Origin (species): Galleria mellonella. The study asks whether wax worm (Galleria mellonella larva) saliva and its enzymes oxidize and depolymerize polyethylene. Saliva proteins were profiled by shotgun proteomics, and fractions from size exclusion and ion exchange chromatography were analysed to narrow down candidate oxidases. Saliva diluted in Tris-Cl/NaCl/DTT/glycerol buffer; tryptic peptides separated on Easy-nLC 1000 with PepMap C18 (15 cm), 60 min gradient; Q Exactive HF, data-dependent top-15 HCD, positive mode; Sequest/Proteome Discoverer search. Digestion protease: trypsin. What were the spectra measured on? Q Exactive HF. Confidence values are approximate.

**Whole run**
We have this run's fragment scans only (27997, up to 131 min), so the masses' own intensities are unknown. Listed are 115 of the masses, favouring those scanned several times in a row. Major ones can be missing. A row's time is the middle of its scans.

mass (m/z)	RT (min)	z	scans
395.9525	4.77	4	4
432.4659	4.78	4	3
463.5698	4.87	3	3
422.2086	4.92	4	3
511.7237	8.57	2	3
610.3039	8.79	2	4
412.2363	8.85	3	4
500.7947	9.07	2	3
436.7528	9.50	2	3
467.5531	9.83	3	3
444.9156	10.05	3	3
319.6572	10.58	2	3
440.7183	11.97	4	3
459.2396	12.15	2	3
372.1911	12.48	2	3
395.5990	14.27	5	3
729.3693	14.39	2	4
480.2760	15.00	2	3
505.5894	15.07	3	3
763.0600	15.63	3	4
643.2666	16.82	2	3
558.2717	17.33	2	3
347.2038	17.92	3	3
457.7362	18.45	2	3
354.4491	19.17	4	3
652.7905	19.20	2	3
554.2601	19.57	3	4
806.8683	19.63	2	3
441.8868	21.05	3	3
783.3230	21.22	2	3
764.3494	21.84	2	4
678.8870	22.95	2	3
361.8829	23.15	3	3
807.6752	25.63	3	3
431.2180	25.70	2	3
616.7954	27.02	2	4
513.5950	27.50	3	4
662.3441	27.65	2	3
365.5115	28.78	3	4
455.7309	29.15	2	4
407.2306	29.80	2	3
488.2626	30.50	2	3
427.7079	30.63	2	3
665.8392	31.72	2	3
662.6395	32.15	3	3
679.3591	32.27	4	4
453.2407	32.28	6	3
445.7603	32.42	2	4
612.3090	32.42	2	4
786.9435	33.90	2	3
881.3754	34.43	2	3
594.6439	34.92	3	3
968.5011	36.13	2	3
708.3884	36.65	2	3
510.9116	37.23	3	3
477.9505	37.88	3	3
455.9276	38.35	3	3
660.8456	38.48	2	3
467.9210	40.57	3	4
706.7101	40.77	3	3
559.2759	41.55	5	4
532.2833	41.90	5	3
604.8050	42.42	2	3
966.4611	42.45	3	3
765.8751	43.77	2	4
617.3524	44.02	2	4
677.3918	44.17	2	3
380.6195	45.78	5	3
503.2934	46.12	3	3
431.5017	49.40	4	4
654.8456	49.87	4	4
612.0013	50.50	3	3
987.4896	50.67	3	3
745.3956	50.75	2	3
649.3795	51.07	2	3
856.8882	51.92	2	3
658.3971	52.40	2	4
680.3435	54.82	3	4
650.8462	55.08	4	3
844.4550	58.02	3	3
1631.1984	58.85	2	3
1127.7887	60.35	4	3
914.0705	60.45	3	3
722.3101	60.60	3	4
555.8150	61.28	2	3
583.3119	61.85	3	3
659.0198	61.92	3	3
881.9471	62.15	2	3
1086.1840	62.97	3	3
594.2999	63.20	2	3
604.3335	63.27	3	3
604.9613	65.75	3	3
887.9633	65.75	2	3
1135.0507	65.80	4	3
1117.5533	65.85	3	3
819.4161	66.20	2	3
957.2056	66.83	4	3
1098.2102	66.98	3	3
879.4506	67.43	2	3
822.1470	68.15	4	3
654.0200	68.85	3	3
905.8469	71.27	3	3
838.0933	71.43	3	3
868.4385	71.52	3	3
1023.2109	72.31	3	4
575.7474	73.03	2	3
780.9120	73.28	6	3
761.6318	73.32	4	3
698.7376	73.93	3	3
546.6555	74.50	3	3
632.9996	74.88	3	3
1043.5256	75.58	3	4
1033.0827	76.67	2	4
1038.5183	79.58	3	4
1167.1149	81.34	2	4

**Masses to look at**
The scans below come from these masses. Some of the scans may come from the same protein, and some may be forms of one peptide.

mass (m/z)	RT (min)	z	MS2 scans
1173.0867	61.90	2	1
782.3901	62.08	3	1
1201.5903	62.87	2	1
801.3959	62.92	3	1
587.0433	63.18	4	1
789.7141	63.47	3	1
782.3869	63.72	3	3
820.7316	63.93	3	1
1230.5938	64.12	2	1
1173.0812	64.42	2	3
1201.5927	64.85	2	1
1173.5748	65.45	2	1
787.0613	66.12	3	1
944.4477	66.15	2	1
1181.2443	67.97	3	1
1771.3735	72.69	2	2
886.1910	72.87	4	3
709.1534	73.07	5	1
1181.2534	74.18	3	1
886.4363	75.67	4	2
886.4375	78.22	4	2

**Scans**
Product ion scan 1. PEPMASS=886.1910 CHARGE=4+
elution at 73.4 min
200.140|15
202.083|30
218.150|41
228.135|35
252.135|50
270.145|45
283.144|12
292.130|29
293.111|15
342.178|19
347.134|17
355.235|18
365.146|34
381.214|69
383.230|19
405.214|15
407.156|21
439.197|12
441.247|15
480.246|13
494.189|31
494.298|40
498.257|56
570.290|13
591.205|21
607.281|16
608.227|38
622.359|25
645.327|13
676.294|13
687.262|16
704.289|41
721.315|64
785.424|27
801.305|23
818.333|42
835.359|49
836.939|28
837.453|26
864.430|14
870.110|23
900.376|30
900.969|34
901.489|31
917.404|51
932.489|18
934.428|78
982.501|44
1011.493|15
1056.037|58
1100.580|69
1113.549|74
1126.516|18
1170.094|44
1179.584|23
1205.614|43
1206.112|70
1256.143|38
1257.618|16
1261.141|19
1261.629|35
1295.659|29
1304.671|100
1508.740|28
Peak labels: y2-H2O (200.140), b2 (202.083), y2 (218.150), int NL (228.135), int PTA-H2O (252.135), int PTA (270.145), int YQ (292.130), int NLN (342.178), b3-H2O (347.134), b3 (365.146), y3 (381.214), int PTAL (383.230), int YQL (405.214), int YEN (407.156), int FYQ (439.197), int NLNV (441.247), b4 (494.189), y4 (494.298), int PTALD (498.257), b5-NH3 (591.205), b5 (608.227), y5 (622.359), int PTALDF (645.327), b6-NH3 (704.289), b6 (721.315), y6 (785.424), b7-NH3 (818.333), b7 (835.359), y14++ (836.939), y22+++ (870.110), y15++ (900.969), b8-NH3 (917.404), y7 (932.489), b8 (934.428), y16++ (982.501), y17++ (1056.037), y9 (1100.580), y18++ (1113.549), y19++ (1170.094), y20++ (1205.614), y20++ isotope (1206.112), y21++ (1256.143), y22-H2O++ (1295.659), y22++ (1304.671)
Proposed sequence: NSYENLNVPTALDFYQTSLRDPAFYQLYAK 99%

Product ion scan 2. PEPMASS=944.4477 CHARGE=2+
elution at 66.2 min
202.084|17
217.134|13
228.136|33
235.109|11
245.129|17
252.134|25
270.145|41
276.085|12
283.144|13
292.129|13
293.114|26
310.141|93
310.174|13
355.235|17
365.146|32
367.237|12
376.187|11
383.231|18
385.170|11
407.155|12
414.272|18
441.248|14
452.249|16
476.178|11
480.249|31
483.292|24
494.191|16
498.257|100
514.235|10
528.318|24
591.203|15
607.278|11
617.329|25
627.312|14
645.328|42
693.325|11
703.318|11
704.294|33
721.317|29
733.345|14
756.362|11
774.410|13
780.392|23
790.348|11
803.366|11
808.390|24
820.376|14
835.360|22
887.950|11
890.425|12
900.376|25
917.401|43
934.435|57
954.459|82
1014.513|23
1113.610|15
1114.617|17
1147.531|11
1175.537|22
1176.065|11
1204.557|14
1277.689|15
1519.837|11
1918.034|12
Relative to scan 1, this peptide measures about 1653.85 Da lighter. Recurring here: scan 1's b2, b3, b4, b6, b7 and b8.
Peak labels: b2 (202.084), int PTA-H2O (252.134), int PTA (270.145), y2-H2O (292.129), y2-NH3 (293.114), y2 (310.141), b3 (365.146), int LDF (376.187), int PTAL (383.231), int YEN (407.155), int NLNV (441.248), b4-H2O (476.178), b4 (494.191), int PTALD (498.257), b5-NH3 (591.203), int PTALDF (645.328), a6 (693.325), b6-NH3 (704.294), b6 (721.317), y6 (756.362), b7 (835.360), b8-NH3 (917.401), b8 (934.435), y8 (954.459)
Proposed sequence: NSYENLNVPTALDFYQ 99%

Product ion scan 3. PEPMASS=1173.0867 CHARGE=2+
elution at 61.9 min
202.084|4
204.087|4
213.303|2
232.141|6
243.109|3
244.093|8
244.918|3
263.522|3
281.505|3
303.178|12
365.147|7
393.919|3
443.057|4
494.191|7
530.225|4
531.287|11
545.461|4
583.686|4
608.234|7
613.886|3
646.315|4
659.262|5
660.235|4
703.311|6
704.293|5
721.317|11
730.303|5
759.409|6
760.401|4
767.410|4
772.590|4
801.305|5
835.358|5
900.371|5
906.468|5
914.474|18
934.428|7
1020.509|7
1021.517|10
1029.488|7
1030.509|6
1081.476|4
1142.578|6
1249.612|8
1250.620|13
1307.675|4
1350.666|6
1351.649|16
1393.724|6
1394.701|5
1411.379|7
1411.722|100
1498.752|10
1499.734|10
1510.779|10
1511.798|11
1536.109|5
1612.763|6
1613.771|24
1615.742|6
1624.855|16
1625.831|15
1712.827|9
Against scan 2, this peptide measures about 457.28 Da heavier. Recurring here: that scan's b2, b3, b4, b6, b7 and b8. Shifted by that mass: that scan's y2 to 767.410 (y6 here), y8 to 1411.722 (y12 here).
Peak labels: b2 (202.084), int EN (244.093), b3 (365.147), b4 (494.191), b5 (608.234), b6-H2O (703.311), b6-NH3 (704.293), b6 (721.317), y6 (767.410), b7 (835.358), y7 (914.474), b8 (934.428), y8 (1029.488), y9 (1142.578), y12-H2O (1393.724), y12-NH3 (1394.701), y12 (1411.722), y13 (1510.779), y14 (1624.855)
Proposed sequence: NSYENLNVPTALDFYQTSLR 90%

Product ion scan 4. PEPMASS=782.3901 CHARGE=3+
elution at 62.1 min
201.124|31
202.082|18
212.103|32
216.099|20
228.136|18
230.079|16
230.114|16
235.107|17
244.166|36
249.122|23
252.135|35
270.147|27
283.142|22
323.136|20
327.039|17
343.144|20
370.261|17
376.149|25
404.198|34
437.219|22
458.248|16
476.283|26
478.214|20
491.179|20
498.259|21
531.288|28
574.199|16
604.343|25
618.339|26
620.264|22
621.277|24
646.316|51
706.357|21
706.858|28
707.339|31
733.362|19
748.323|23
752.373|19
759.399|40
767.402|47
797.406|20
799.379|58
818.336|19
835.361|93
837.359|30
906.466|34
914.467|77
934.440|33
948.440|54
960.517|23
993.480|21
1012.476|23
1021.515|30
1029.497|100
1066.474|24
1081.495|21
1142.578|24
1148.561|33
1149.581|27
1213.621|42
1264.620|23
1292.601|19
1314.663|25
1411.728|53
Same neutral mass as scan 3, in a different charge state and at about the same time. The peaks in common include that scan's b2, b7, b8, y6, y7, y8, y9 and y12.
Peak labels: b2 (202.082), int PTA-H2O (252.135), int PTA (270.147), y4 (476.283), int PTALD (498.259), y5 (604.343), y12++ (706.357), y12++ isotope (706.858), y6 (767.402), b7-NH3 (818.336), b7 (835.361), y7 (914.467), b8 (934.440), y8-NH3 (1012.476), y8 (1029.497), y9 (1142.578), y10 (1213.621), y11 (1314.663), y12 (1411.728)
Proposed sequence: NSYENLNVPTALDFYQTSLR 99%

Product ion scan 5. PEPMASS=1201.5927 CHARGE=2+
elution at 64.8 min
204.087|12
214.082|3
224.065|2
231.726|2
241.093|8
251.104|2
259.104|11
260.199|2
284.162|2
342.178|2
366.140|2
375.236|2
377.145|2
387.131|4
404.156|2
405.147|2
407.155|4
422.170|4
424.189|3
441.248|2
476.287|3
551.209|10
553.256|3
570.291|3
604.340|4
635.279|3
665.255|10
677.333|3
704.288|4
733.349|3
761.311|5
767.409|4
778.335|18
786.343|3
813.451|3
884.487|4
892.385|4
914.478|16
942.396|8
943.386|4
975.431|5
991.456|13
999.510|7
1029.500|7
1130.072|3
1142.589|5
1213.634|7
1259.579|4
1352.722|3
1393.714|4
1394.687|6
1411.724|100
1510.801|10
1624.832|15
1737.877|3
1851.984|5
Compared with scan 3, this peptide measures about 57.01 Da heavier. Recurring here: that scan's y6, y7, y8, y9, y12, y13 and y14. Moved by the same mass: that scan's b3 to 422.170, b4 to 551.209, b5 to 665.255, b6 to 778.335, b7 to 892.385.
Peak labels: b2-H2O (241.093), int SY (251.104), b2 (259.104), int NLN (342.178), y3 (375.236), b3-H2O (404.156), b3-NH3 (405.147), b3 (422.170), int NLNV (441.248), y4 (476.287), b4 (551.209), y5 (604.340), b5 (665.255), b6-NH3 (761.311), y6 (767.409), b6 (778.335), b7 (892.385), y7 (914.478), b8 (991.456), y8 (1029.500), y9 (1142.589), y10 (1213.634), y12-H2O (1393.714), y12-NH3 (1394.687), y12 (1411.724), y13 (1510.801), y14 (1624.832), y16 (1851.984)
Proposed sequence: (+57.02)-NSYENLNVPTALDFYQTSLR 75%

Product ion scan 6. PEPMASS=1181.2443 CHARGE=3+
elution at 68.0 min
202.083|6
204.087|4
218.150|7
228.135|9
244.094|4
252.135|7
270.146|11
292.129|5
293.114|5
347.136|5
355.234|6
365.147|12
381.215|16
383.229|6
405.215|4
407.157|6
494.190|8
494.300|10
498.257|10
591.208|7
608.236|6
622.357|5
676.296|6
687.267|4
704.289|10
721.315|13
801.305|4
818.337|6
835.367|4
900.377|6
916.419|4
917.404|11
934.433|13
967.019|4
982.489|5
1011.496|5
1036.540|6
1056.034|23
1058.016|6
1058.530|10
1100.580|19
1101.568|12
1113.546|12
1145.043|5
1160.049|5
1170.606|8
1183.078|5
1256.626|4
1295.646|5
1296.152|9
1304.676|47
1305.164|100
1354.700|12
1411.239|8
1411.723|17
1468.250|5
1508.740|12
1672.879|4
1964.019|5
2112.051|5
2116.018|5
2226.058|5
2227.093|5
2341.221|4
Same neutral mass as scan 1, at another charge, but 5 min earlier. Shared peaks include that scan's y3, y4, y5, y9, y16++, y17++, y18++ and y22++.
Peak labels: b2 (202.083), y2 (218.150), int NL (228.135), int EN (244.094), int PTA-H2O (252.135), int PTA (270.146), int YQ (292.129), int YE (293.114), b3-H2O (347.136), b3 (365.147), y3 (381.215), int PTAL (383.229), int YQL (405.215), int YEN (407.157), b4 (494.190), y4 (494.300), int PTALD (498.257), b5-NH3 (591.208), b5 (608.236), y5 (622.357), b6-NH3 (704.289), b6 (721.315), b7-NH3 (818.337), b7 (835.367), b8-H2O (916.419), b8-NH3 (917.404), b8 (934.433), y16++ (982.489), y17++ (1056.034), y9 (1100.580), y18++ (1113.546), y22-H2O++ (1295.646), y22-NH3++ (1296.152), y22++ (1304.676), y11-NH3 (1354.700), y24++ (1411.239), y14 (1672.879), y16 (1964.019), y18 (2226.058)
Proposed sequence: NSYENLNVPTALDFYQTSLRDPAFYQLYAK 90%

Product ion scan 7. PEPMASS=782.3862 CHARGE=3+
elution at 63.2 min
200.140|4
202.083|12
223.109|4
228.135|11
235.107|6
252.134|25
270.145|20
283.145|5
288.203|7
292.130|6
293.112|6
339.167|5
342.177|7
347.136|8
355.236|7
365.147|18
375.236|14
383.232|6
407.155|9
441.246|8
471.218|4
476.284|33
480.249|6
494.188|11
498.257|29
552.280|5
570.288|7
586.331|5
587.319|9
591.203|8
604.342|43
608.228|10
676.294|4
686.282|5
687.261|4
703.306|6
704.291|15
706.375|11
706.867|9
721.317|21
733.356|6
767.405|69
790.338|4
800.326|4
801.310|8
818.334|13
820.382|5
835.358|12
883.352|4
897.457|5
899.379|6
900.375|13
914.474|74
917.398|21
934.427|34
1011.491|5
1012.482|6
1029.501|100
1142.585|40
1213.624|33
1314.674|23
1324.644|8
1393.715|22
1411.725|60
Same precursor as scan 4. The peaks in common include scan 4's y5, y6, y7, y8, y9, y10, y11 and y12.
Peak labels: int NL-CO (200.140), b2 (202.083), int NL (228.135), int PTA-H2O (252.134), int PTA (270.145), y2 (288.203), int YQ (292.130), int YE (293.112), int NLN (342.177), b3-H2O (347.136), b3 (365.147), y3 (375.236), int PTAL (383.232), int YEN (407.155), int NLNV (441.246), int ENLN (471.218), y4 (476.284), b4 (494.188), int PTALD (498.257), y5-H2O (586.331), y5-NH3 (587.319), b5-NH3 (591.203), y5 (604.342), b5 (608.228), b6-H2O (703.306), b6-NH3 (704.291), b6 (721.317), y6 (767.405), b7-NH3 (818.334), b7 (835.358), y7 (914.474), b8-NH3 (917.398), b8 (934.427), y8-H2O (1011.491), y8-NH3 (1012.482), y8 (1029.501), y9 (1142.585), y10 (1213.624), y11 (1314.674), y12-H2O (1393.715), y12 (1411.725)
Proposed sequence: NSYENLNVPTALDFYQTSLR 99%

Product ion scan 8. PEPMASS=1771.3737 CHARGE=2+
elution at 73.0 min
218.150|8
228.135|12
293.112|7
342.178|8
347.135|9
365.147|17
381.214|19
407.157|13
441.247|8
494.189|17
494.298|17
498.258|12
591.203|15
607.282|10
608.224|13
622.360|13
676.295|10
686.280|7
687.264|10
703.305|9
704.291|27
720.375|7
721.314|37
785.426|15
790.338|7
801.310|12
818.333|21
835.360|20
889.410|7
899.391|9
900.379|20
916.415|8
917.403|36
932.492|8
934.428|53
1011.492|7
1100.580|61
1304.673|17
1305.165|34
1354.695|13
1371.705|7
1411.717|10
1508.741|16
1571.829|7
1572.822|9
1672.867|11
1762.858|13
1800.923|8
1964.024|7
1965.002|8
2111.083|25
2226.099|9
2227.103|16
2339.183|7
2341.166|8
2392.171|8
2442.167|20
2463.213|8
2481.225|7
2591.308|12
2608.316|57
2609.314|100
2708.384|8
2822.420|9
The same neutral mass as scan 1, in a different charge state and at about the same time. The peaks in common include that scan's y2, y3, y4, y5, y6, y7, y9 and y22++.
Peak labels: y2 (218.150), int NL (228.135), int YE (293.112), int NLN (342.178), b3-H2O (347.135), b3 (365.147), y3 (381.214), int YEN (407.157), int NLNV (441.247), b4 (494.189), y4 (494.298), int PTALD (498.258), b5-NH3 (591.203), b5 (608.224), y5 (622.360), b6-H2O (703.305), b6-NH3 (704.291), int PAFYQL (720.375), b6 (721.314), y6 (785.426), b7-NH3 (818.333), b7 (835.360), b8-H2O (916.415), b8-NH3 (917.403), y7 (932.492), b8 (934.428), y9 (1100.580), y22++ (1304.673), y22++ isotope (1305.165), y11-NH3 (1354.695), y11 (1371.705), y13 (1571.829), y13 isotope (1572.822), y14 (1672.867), parent-NH3++ (1762.858), y15 (1800.923), y16 (1964.024), y17 (2111.083), y18 (2226.099), y18 isotope (2227.103), y19 (2339.183), y20-H2O (2392.171), b21 (2442.167), y22-NH3 (2591.308), y22 (2608.316), y22 isotope (2609.314)
Proposed sequence: NSYENLNVPTALDFYQTSLRDPAFYQLYAK 99%

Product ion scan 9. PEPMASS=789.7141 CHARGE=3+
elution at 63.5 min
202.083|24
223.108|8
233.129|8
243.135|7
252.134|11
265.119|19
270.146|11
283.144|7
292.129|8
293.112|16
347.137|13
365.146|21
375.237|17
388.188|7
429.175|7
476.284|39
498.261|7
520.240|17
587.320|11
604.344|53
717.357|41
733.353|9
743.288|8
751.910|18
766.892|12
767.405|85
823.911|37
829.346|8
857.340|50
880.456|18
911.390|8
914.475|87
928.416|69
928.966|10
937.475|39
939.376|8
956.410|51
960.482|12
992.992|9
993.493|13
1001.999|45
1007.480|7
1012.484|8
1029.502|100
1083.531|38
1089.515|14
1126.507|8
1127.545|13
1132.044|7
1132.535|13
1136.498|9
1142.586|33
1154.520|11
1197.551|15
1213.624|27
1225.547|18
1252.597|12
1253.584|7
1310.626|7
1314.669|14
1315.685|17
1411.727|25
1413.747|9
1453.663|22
Peak labels: nothing assigned
Proposed sequence: unassigned

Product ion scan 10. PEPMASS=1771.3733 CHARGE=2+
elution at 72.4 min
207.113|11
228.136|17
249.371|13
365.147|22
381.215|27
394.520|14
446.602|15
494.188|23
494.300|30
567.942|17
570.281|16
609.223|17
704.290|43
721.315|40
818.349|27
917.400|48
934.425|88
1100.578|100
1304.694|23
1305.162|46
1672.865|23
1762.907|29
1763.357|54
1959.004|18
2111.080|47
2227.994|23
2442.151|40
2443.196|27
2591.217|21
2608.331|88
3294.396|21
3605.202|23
Same precursor as scan 8. Recurring here: that scan's b8, b21, y3, y4, y9, y14, y17 and y22.
Peak labels: int NL (228.136), b3 (365.147), y3 (381.215), b4 (494.188), y4 (494.300), b6-NH3 (704.290), b6 (721.315), b8-NH3 (917.400), b8 (934.425), y9 (1100.578), y14 (1672.865), y17 (2111.080), b21 (2442.151), y22 (2608.331)
Proposed sequence: NSYENLNVPTALDFYQTSLRDPAFYQLYAK 90%

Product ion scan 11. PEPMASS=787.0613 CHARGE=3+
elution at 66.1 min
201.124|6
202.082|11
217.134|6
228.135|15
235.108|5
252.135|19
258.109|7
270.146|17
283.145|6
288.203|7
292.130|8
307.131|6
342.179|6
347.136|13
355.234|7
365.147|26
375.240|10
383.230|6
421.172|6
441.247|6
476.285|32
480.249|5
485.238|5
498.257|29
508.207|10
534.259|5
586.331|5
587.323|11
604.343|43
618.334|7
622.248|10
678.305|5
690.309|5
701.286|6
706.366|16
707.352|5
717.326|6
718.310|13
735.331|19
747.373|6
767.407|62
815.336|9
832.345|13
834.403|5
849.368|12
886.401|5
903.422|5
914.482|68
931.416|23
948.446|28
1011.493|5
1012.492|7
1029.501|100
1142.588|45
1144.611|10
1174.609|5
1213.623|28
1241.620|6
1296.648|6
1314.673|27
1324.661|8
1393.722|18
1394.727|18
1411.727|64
Against scan 3, the neutral mass is about 14.00 Da heavier. The peaks in common include scan 3's b2, b3, y6, y7, y8, y9 and y12. Moved by the same mass: that scan's b4 to 508.207, b5 to 622.248, b6 to 735.331, b7 to 849.368, b8 to 948.446.
Peak labels: int SL (201.124), b2 (202.082), int NL (228.135), int PTA-H2O (252.135), int E(+14.02)N (258.109), int PTA (270.146), y2 (288.203), int YQ (292.130), int YE(+14.02) (307.131), int NLN (342.179), b3-H2O (347.136), b3 (365.147), y3 (375.240), int PTAL (383.230), int YE(+14.02)N (421.172), int NLNV (441.247), y4 (476.285), int E(+14.02)NLN (485.238), int PTALD (498.257), b4 (508.207), int YE(+14.02)NL (534.259), y5-H2O (586.331), y5 (604.343), b5 (622.248), y12++ (706.366), b6-H2O (717.326), b6-NH3 (718.310), b6 (735.331), y6 (767.407), b7-NH3 (832.345), b7 (849.368), y7 (914.482), b8-NH3 (931.416), b8 (948.446), y8-H2O (1011.493), y8-H2O isotope (1012.492), y8 (1029.501), y9 (1142.588), y10 (1213.623), y11 (1314.673), y12-H2O (1393.722), y12-H2O isotope (1394.727), y12 (1411.727)
Proposed sequence: NSYE(+14.02)NLNVPTALDFYQTSLR 90%

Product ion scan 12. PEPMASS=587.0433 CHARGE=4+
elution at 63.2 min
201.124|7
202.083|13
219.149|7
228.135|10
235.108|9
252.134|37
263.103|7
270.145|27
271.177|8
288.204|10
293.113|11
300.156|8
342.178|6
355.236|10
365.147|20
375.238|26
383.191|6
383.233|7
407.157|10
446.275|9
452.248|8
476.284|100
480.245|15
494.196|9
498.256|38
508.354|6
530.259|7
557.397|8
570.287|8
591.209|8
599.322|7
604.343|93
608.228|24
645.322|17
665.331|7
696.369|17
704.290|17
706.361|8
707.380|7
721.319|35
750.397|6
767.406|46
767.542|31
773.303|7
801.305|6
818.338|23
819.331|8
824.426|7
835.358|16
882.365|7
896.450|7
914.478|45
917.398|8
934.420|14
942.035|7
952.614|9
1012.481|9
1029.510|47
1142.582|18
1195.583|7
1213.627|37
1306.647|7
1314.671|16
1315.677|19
The same neutral mass as scan 4, in a different charge state. Shared peaks include scan 4's y5, y6, y7, y8, y9, y10, y11 and y12++.
Peak labels: int SL (201.124), b2 (202.083), int NL (228.135), int DF-CO (235.108), int PTA-H2O (252.134), int DF (263.103), int PTA (270.145), y2-NH3 (271.177), y2 (288.204), int YE (293.113), int ALD (300.156), int NLN (342.178), b3 (365.147), y3 (375.238), int PTAL (383.233), int YEN (407.157), y4 (476.284), b4 (494.196), int PTALD (498.256), b5-NH3 (591.209), y5 (604.343), b5 (608.228), int PTALDF (645.322), b6-NH3 (704.290), y12++ (706.361), b6 (721.319), y6 (767.406), b7-NH3 (818.338), b7 (835.358), y7 (914.478), b8-NH3 (917.398), b8 (934.420), y8-NH3 (1012.481), y8 (1029.510), y9 (1142.582), y10 (1213.627), y11 (1314.671), y11 isotope (1315.677)
Proposed sequence: NSYENLNVPTALDFYQTSLR 99%

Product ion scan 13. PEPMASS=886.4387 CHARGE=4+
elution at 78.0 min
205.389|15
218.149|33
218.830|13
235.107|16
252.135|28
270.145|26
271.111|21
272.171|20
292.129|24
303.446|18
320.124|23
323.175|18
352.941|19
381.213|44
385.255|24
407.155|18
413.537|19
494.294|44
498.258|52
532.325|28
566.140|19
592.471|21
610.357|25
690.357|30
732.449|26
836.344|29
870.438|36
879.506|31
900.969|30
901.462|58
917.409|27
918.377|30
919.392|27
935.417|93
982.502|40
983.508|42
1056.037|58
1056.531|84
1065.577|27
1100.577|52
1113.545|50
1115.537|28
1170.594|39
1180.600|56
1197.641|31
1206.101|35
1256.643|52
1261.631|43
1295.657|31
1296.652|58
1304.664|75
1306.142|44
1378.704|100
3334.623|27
Peak labels: y2 (218.149), int PTA-H2O (252.135), int PTA (270.145), y3 (381.213), int YEN (407.155), y4 (494.294), int PTALD (498.258), b7 (836.344), y15++ (900.969), b8-H2O (917.409), b8-NH3 (918.377), b8 (935.417), y16++ (982.502), y17++ (1056.037), y17++ isotope (1056.531), y9 (1100.577), y18++ (1113.545), y22-H2O++ (1295.657), y22++ (1304.664), b23++ (1306.142)
Proposed sequence: NSYENLN(+0.98)VPTALDFYQTSLRDPAFYQLYAK 35%; alternatively NSYEN(+0.98)LNVPTALDFYQTSLRDPAFYQLYAK 30%; alternatively N(+0.98)SYENLNVPTALDFYQTSLRDPAFYQLYAK 20%
The peaks do not settle the modification site.

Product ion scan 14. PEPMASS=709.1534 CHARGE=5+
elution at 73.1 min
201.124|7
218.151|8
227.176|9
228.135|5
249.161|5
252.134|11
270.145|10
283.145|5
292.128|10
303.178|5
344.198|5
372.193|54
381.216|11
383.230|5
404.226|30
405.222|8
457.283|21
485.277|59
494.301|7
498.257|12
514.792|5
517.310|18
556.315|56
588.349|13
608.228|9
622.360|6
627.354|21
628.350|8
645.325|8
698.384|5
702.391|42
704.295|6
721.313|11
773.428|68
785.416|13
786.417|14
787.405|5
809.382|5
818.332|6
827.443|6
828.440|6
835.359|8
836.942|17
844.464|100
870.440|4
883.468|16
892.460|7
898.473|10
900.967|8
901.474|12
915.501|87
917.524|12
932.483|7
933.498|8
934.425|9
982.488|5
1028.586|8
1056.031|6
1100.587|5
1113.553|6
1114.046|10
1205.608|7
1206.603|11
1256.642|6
Same neutral mass as scan 10, at another charge. Recurring here: that scan's b6, b8, y3, y4 and y9.
Peak labels: y2-NH3 (201.124), y2 (218.151), y3 (381.216), y4 (494.301), b5 (608.228), y5 (622.360), b6-NH3 (704.295), b6 (721.313), y6 (785.416), y13++ (786.417), b7-NH3 (818.332), y14-NH3++ (828.440), b7 (835.359), y14++ (836.942), y15-NH3++ (892.460), y15++ (900.967), y15++ isotope (901.474), y7 (932.483), b8 (934.425), y16++ (982.488), y17++ (1056.031), y9 (1100.587), y18++ (1113.553), y18++ isotope (1114.046), y20++ (1205.608)
Proposed sequence: NSYENLNVPTALDFYQTSLRDPAFYQLYAK 99%

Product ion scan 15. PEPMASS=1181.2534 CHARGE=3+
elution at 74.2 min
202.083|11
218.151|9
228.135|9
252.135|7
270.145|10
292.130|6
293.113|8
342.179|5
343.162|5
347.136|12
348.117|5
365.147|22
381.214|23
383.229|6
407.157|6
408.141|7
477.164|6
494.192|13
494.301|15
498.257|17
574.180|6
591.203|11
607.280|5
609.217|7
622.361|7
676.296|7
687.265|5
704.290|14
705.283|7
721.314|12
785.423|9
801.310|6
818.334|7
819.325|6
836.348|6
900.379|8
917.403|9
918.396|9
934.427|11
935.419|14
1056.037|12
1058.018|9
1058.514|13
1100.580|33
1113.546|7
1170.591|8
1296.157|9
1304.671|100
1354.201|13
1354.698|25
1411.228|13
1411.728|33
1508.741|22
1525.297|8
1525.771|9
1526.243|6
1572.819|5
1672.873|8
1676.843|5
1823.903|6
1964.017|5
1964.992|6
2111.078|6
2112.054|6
Same neutral mass as scan 1, at another charge. Recurring here: scan 1's y3, y4, y5, y6, y9, y17++, y18++ and y22++.
Peak labels: b2 (202.083), y2 (218.151), int NL (228.135), int PTA-H2O (252.135), int PTA (270.145), int YQ (292.130), int YE (293.113), int NLN (342.179), b3-H2O (347.136), b3-NH3 (348.117), b3 (365.147), y3 (381.214), int PTAL (383.229), int YEN (407.157), b4-NH3 (477.164), b4 (494.192), y4 (494.301), int PTALD (498.257), b5-NH3 (591.203), y5 (622.361), b6-NH3 (704.290), b6 (721.314), y6 (785.423), b7-NH3 (818.334), b8-NH3 (917.403), b8 (934.427), y17++ (1056.037), y9 (1100.580), y18++ (1113.546), y22-NH3++ (1296.157), y22++ (1304.671), y23++ (1354.201), y11-NH3 (1354.698), y24++ (1411.228), y24++ isotope (1411.728), y14 (1672.873), y16 (1964.017), y17 (2111.078)
Proposed sequence: NSYENLNVPTALDFYQTSLRDPAFYQLYAK 99%

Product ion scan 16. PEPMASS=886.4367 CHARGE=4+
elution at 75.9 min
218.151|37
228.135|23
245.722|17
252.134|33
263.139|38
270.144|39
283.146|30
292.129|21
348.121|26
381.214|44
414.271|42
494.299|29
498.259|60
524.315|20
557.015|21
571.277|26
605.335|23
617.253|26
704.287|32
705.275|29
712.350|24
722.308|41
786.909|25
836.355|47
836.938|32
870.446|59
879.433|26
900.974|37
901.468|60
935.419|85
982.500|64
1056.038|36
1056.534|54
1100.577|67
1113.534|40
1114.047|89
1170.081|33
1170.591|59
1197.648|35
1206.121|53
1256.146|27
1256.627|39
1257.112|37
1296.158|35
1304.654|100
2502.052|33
Compared with scan 15, this peptide measures about 0.98 Da heavier. Recurring here: scan 15's y2, y3, y4, y9, y17++, y18++ and y22++. Moved by the same mass: that scan's b6 to 722.308, b8 to 935.419.
Peak labels: y2 (218.151), int NL (228.135), int PTA-H2O (252.134), int PTA (270.144), int YQ (292.129), b3-H2O (348.121), y3 (381.214), y4 (494.299), int PTALD (498.259), y5-NH3 (605.335), b6-H2O (704.287), b6-NH3 (705.275), b6 (722.308), b7 (836.355), y14++ (836.938), y15++ (900.974), y15++ isotope (901.468), b8 (935.419), y16++ (982.500), y17++ (1056.038), y17++ isotope (1056.534), y9 (1100.577), y18++ (1113.534), y19++ (1170.081), y19++ isotope (1170.591), y21++ (1256.146), y22-NH3++ (1296.158), y22++ (1304.654)
Proposed sequence: N(+0.98)SYENLNVPTALDFYQTSLRDPAFYQLYAK 70%; alternatively NSYEN(+0.98)LNVPTALDFYQTSLRDPAFYQLYAK 10%
The peaks do not settle the modification site.

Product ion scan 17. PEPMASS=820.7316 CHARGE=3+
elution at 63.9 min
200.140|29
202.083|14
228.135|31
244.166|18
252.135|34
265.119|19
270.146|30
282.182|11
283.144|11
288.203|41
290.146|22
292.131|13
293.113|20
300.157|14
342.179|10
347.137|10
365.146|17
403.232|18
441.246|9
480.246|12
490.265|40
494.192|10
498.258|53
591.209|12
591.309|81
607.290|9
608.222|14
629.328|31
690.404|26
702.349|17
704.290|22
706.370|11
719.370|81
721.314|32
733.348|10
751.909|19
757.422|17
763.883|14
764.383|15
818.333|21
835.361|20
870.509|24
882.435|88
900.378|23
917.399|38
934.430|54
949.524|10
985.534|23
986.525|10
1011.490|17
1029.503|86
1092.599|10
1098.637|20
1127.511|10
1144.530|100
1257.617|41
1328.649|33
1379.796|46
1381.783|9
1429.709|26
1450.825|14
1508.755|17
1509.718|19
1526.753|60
Relative to scan 3, this peptide measures about 115.01 Da heavier. The peaks in common include scan 3's b2, b3, b4, b6, b7 and b8. Shifted by that mass: scan 3's y6 to 882.435 (y7 here), y7 to 1029.503 (y8 here), y9 to 1257.617 (y10 here), y12 to 1526.753 (y13 here).
Peak labels: int NL-CO (200.140), b2 (202.083), int NL (228.135), int PTA-H2O (252.135), int YE-CO (265.119), int PTA (270.146), y2 (290.146), int YQ (292.131), int YE (293.113), int ALD (300.157), int NLN (342.179), b3-H2O (347.137), b3 (365.146), y3 (403.232), int NLNV (441.246), y4 (490.265), b4 (494.192), int PTALD (498.258), b5-NH3 (591.209), y5 (591.309), y6-NH3 (702.349), b6-NH3 (704.290), y6 (719.370), b6 (721.314), y13++ (763.883), y13++ isotope (764.383), b7-NH3 (818.333), b7 (835.361), y7 (882.435), b8-NH3 (917.399), b8 (934.430), y8-H2O (1011.490), y8 (1029.503), y9-NH3 (1127.511), y9 (1144.530), y10 (1257.617), y11 (1328.649), y12 (1429.709), y13-H2O (1508.755), y13-NH3 (1509.718), y13 (1526.753)
Proposed sequence: NSYENLNVPTALDFYQTSLRD 99%

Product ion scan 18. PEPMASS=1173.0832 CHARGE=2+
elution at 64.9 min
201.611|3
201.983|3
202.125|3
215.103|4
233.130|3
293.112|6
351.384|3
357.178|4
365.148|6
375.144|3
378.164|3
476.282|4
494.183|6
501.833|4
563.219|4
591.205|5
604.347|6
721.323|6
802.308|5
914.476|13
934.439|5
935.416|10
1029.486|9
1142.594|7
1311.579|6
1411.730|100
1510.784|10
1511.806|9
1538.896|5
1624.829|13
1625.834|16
The same neutral mass as scan 4, at another charge, but 3 min later. Shared peaks include scan 4's b8, y4, y5, y7, y8, y9 and y12.
Peak labels: int ENL (357.178), b3 (365.148), y4 (476.282), b4 (494.183), b5-NH3 (591.205), y5 (604.347), b6 (721.323), y7 (914.476), b8 (934.439), y8 (1029.486), y9 (1142.594), y12 (1411.730), y13 (1510.784), y14 (1624.829), y14 isotope (1625.834)
Proposed sequence: NSYENLNVPTALDFYQTSLR 99%

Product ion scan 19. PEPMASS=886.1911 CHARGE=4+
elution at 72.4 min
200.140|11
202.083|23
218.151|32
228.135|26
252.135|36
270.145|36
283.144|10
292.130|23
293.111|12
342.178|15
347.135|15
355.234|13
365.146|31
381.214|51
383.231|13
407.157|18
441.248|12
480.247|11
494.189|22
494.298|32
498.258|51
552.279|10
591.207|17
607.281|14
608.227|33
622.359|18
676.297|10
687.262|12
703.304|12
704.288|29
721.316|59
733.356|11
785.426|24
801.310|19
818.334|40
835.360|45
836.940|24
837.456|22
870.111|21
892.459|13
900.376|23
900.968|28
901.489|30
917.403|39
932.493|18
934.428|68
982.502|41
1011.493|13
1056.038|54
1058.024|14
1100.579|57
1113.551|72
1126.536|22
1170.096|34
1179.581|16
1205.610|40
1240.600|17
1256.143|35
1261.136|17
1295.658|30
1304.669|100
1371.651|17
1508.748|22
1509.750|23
Same precursor as scan 1. Shared peaks include scan 1's y16++, y17++, y18++, y19++, y20++, y21++, y22++ and y22+++.
Peak labels: y2-H2O (200.140), b2 (202.083), y2 (218.151), int NL (228.135), int PTA-H2O (252.135), int PTA (270.145), int YQ (292.130), int NLN (342.178), b3-H2O (347.135), b3 (365.146), y3 (381.214), int PTAL (383.231), int YEN (407.157), int NLNV (441.248), b4 (494.189), y4 (494.298), int PTALD (498.258), int FYQL (552.279), b5-NH3 (591.207), b5 (608.227), y5 (622.359), b6-H2O (703.304), b6-NH3 (704.288), b6 (721.316), y6 (785.426), b7-NH3 (818.334), b7 (835.360), y14++ (836.940), y22+++ (870.111), y15-NH3++ (892.459), y15++ (900.968), b8-NH3 (917.403), y7 (932.493), b8 (934.428), y16++ (982.502), y17++ (1056.038), y9 (1100.579), y18++ (1113.551), y19++ (1170.096), y20++ (1205.610), y21++ (1256.143), y22-H2O++ (1295.658), y22++ (1304.669)
Proposed sequence: NSYENLNVPTALDFYQTSLRDPAFYQLYAK 99%

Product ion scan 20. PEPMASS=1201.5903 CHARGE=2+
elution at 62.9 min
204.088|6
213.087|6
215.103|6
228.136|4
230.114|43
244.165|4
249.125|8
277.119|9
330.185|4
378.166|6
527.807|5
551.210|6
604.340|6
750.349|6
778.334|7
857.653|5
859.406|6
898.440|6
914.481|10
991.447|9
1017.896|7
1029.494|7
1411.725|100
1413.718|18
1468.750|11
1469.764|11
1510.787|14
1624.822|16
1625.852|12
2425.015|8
Peak labels: int NL (228.136), int QT (230.114), b4 (551.210), y5 (604.340), b6 (778.334), y7 (914.481), b8 (991.447), y8 (1029.494), y12 (1411.725), y13 (1510.787), y14 (1624.822)
Proposed sequence: (+57.02)-NSYENLNVPTALDFYQTSLR 25%; alternatively NSYE(+57.02)NLNVPTALDFYQTSLR 15%
The peaks do not settle the modification site.

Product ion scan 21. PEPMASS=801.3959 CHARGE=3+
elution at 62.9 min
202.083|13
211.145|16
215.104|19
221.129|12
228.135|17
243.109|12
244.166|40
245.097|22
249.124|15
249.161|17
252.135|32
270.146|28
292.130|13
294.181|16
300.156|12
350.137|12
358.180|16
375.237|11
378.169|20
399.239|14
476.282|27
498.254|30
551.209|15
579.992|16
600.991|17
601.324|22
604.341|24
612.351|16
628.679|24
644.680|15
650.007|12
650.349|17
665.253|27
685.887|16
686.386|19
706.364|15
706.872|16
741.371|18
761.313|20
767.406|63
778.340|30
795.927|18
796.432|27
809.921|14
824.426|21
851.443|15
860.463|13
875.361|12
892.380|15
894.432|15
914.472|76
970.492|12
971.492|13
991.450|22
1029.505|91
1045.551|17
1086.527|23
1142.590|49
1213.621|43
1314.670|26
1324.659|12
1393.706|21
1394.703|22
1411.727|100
Against scan 3, the neutral mass is about 57.01 Da heavier. Shared peaks include scan 3's b2, y6, y7, y8, y9 and y12. Moved by the same mass: scan 3's b4 to 551.209, b5 to 665.253, b6 to 778.340, b7 to 892.380, b8 to 991.450.
Peak labels: b2 (202.083), int NL (228.135), int PTA-H2O (252.135), int PTA (270.146), int YQ (292.130), int ALD (300.156), int YE(+57.02) (350.137), y3 (375.237), y4 (476.282), int PTALD (498.254), b4 (551.209), y5 (604.341), b5 (665.253), y12++ (706.364), y12++ isotope (706.872), b6-NH3 (761.313), y6 (767.406), b6 (778.340), y15-H2O++ (860.463), b7-NH3 (875.361), b7 (892.380), y7 (914.472), b8 (991.450), y8 (1029.505), y9 (1142.590), y10 (1213.621), y11 (1314.670), y12-H2O (1393.706), y12-NH3 (1394.703), y12 (1411.727)
Proposed sequence: NSYE(+57.02)NLNVPTALDFYQTSLR 65%; alternatively (+57.02)-NSYENLNVPTALDFYQTSLR 5%
The peaks do not settle the modification site.

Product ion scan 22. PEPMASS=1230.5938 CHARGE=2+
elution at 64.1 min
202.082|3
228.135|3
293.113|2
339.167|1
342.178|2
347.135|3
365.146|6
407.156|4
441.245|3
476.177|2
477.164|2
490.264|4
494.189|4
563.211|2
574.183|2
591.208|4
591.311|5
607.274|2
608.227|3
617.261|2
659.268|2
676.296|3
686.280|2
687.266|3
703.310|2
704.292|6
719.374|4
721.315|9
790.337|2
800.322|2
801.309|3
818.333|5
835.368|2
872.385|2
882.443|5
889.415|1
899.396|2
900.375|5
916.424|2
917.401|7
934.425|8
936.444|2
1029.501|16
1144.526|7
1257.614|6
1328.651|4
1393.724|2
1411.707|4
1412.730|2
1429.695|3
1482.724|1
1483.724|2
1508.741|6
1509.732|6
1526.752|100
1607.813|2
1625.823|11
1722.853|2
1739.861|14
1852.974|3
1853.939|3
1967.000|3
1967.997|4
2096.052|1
Same neutral mass as scan 17, at another charge and at about the same time. The peaks in common include scan 17's y6, y7, y8, y9, y10, y11, y12 and y13.
Peak labels: b2 (202.082), int NL (228.135), int YE (293.113), int NLN (342.178), b3-H2O (347.135), b3 (365.146), int YEN (407.156), int NLNV (441.245), b4-H2O (476.177), b4-NH3 (477.164), y4 (490.264), b4 (494.189), b5-NH3 (591.208), y5 (591.311), b5 (608.227), b6-H2O (703.310), b6-NH3 (704.292), y6 (719.374), b6 (721.315), b7-NH3 (818.333), b7 (835.368), y7 (882.443), b8-H2O (916.424), b8-NH3 (917.401), b8 (934.425), y8 (1029.501), y9 (1144.526), y10 (1257.614), y11 (1328.651), y12-H2O (1411.707), y12 (1429.695), y13-H2O (1508.741), y13-NH3 (1509.732), y13 (1526.752), y14-H2O (1607.813), y14 (1625.823), y15-NH3 (1722.853), y15 (1739.861), y16 (1852.974), y17 (1967.000), y17 isotope (1967.997), y18 (2096.052)
Proposed sequence: NSYENLNVPTALDFYQTSLRD 99%

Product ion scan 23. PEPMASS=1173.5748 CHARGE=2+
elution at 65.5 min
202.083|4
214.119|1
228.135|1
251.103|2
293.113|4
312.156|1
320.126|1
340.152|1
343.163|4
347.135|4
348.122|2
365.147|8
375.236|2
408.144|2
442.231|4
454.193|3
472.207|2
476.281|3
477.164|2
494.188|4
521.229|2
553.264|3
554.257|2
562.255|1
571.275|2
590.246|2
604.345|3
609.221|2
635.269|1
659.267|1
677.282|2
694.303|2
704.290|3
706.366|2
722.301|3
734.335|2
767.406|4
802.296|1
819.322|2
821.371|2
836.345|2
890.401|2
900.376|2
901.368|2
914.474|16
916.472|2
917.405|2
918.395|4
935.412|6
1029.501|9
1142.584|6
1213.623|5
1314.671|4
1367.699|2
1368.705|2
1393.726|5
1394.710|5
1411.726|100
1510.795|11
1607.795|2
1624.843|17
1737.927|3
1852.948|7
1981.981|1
Relative to scan 3, the neutral mass is about 0.98 Da heavier. Shared peaks include scan 3's b4, y6, y7, y8, y9, y12, y13 and y14. Shifted by that mass: scan 3's b5 to 609.221, b6 to 722.301, b7 to 836.345, b8 to 935.412.
Peak labels: b2 (202.083), int NV (214.119), int LN (228.135), int SY (251.103), int YE (293.113), int N(+0.98)LN (343.163), b3-H2O (347.135), b3-NH3 (348.122), b3 (365.147), y3 (375.236), int YEN(+0.98) (408.144), int N(+0.98)LNV (442.231), int EN(+0.98)LN (472.207), y4 (476.281), b4-NH3 (477.164), b4 (494.188), int YEN(+0.98)L (521.229), y5 (604.345), b5 (609.221), a6 (694.303), b6-H2O (704.290), y12++ (706.366), b6 (722.301), y6 (767.406), b7-NH3 (819.322), b7 (836.345), y7 (914.474), b8-H2O (917.405), b8 (935.412), y8 (1029.501), y9 (1142.584), y10 (1213.623), y11 (1314.671), y12-H2O (1393.726), y12-NH3 (1394.710), y12 (1411.726), y13 (1510.795), y14 (1624.843), y15 (1737.927), y16 (1852.948), y17 (1981.981)
Proposed sequence: NSYEN(+0.98)LNVPTALDFYQTSLR 99%

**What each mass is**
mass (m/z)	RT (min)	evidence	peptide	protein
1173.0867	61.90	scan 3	NSYENLNVPTALDFYQTSLR	Arylphorin-like (A0ABM3N0F0)
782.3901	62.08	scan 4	NSYENLNVPTALDFYQTSLR	Arylphorin-like (A0ABM3N0F0)
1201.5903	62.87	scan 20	(+57.02)-NSYENLNVPTALDFYQTSLR (only a guess)	Arylphorin-like (A0ABM3N0F0), if the peptide is right
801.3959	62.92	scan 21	NSYE(+57.02)NLNVPTALDFYQTSLR (uncertain)	Arylphorin-like (A0ABM3N0F0), if the peptide is right
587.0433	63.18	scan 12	NSYENLNVPTALDFYQTSLR	Arylphorin-like (A0ABM3N0F0)
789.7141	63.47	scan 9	unlabelled	-
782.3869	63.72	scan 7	NSYENLNVPTALDFYQTSLR	Arylphorin-like (A0ABM3N0F0)
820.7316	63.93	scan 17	NSYENLNVPTALDFYQTSLRD	Arylphorin-like (A0ABM3N0F0)
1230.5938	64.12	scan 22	NSYENLNVPTALDFYQTSLRD	Arylphorin-like (A0ABM3N0F0)
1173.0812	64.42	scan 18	NSYENLNVPTALDFYQTSLR	Arylphorin-like (A0ABM3N0F0)
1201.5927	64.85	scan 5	(+57.02)-NSYENLNVPTALDFYQTSLR (uncertain)	Arylphorin-like (A0ABM3N0F0), if the peptide is right
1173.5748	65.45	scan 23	NSYEN(+0.98)LNVPTALDFYQTSLR	Arylphorin-like (A0ABM3N0F0)
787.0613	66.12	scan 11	NSYE(+14.02)NLNVPTALDFYQTSLR	Arylphorin-like (A0ABM3N0F0)
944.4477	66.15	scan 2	NSYENLNVPTALDFYQ	Arylphorin-like (A0ABM3N0F0)
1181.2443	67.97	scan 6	NSYENLNVPTALDFYQTSLRDPAFYQLYAK	Arylphorin-like (A0ABM3N0F0)
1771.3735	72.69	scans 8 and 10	NSYENLNVPTALDFYQTSLRDPAFYQLYAK	Arylphorin-like (A0ABM3N0F0)
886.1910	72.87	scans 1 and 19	NSYENLNVPTALDFYQTSLRDPAFYQLYAK	Arylphorin-like (A0ABM3N0F0)
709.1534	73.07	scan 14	NSYENLNVPTALDFYQTSLRDPAFYQLYAK	Arylphorin-like (A0ABM3N0F0)
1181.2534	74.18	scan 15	NSYENLNVPTALDFYQTSLRDPAFYQLYAK	Arylphorin-like (A0ABM3N0F0)
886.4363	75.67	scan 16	N(+0.98)SYENLNVPTALDFYQTSLRDPAFYQLYAK (site uncertain)	Arylphorin-like (A0ABM3N0F0)
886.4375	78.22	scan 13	NSYENLN(+0.98)VPTALDFYQTSLRDPAFYQLYAK (site uncertain)	Arylphorin-like (A0ABM3N0F0)

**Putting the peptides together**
- Scans 1, 2, 3, 4, 6, 7, 8, 10, 11, 12, 13, 14, 15, 16, 17, 18, 19, 22 and 23: 4 peptides of Arylphorin-like (LOC113516215, A0ABM3N0F0). These scans cover residues 405-434 of its 700 residues. Scans 5, 20 and 21 may belong here too.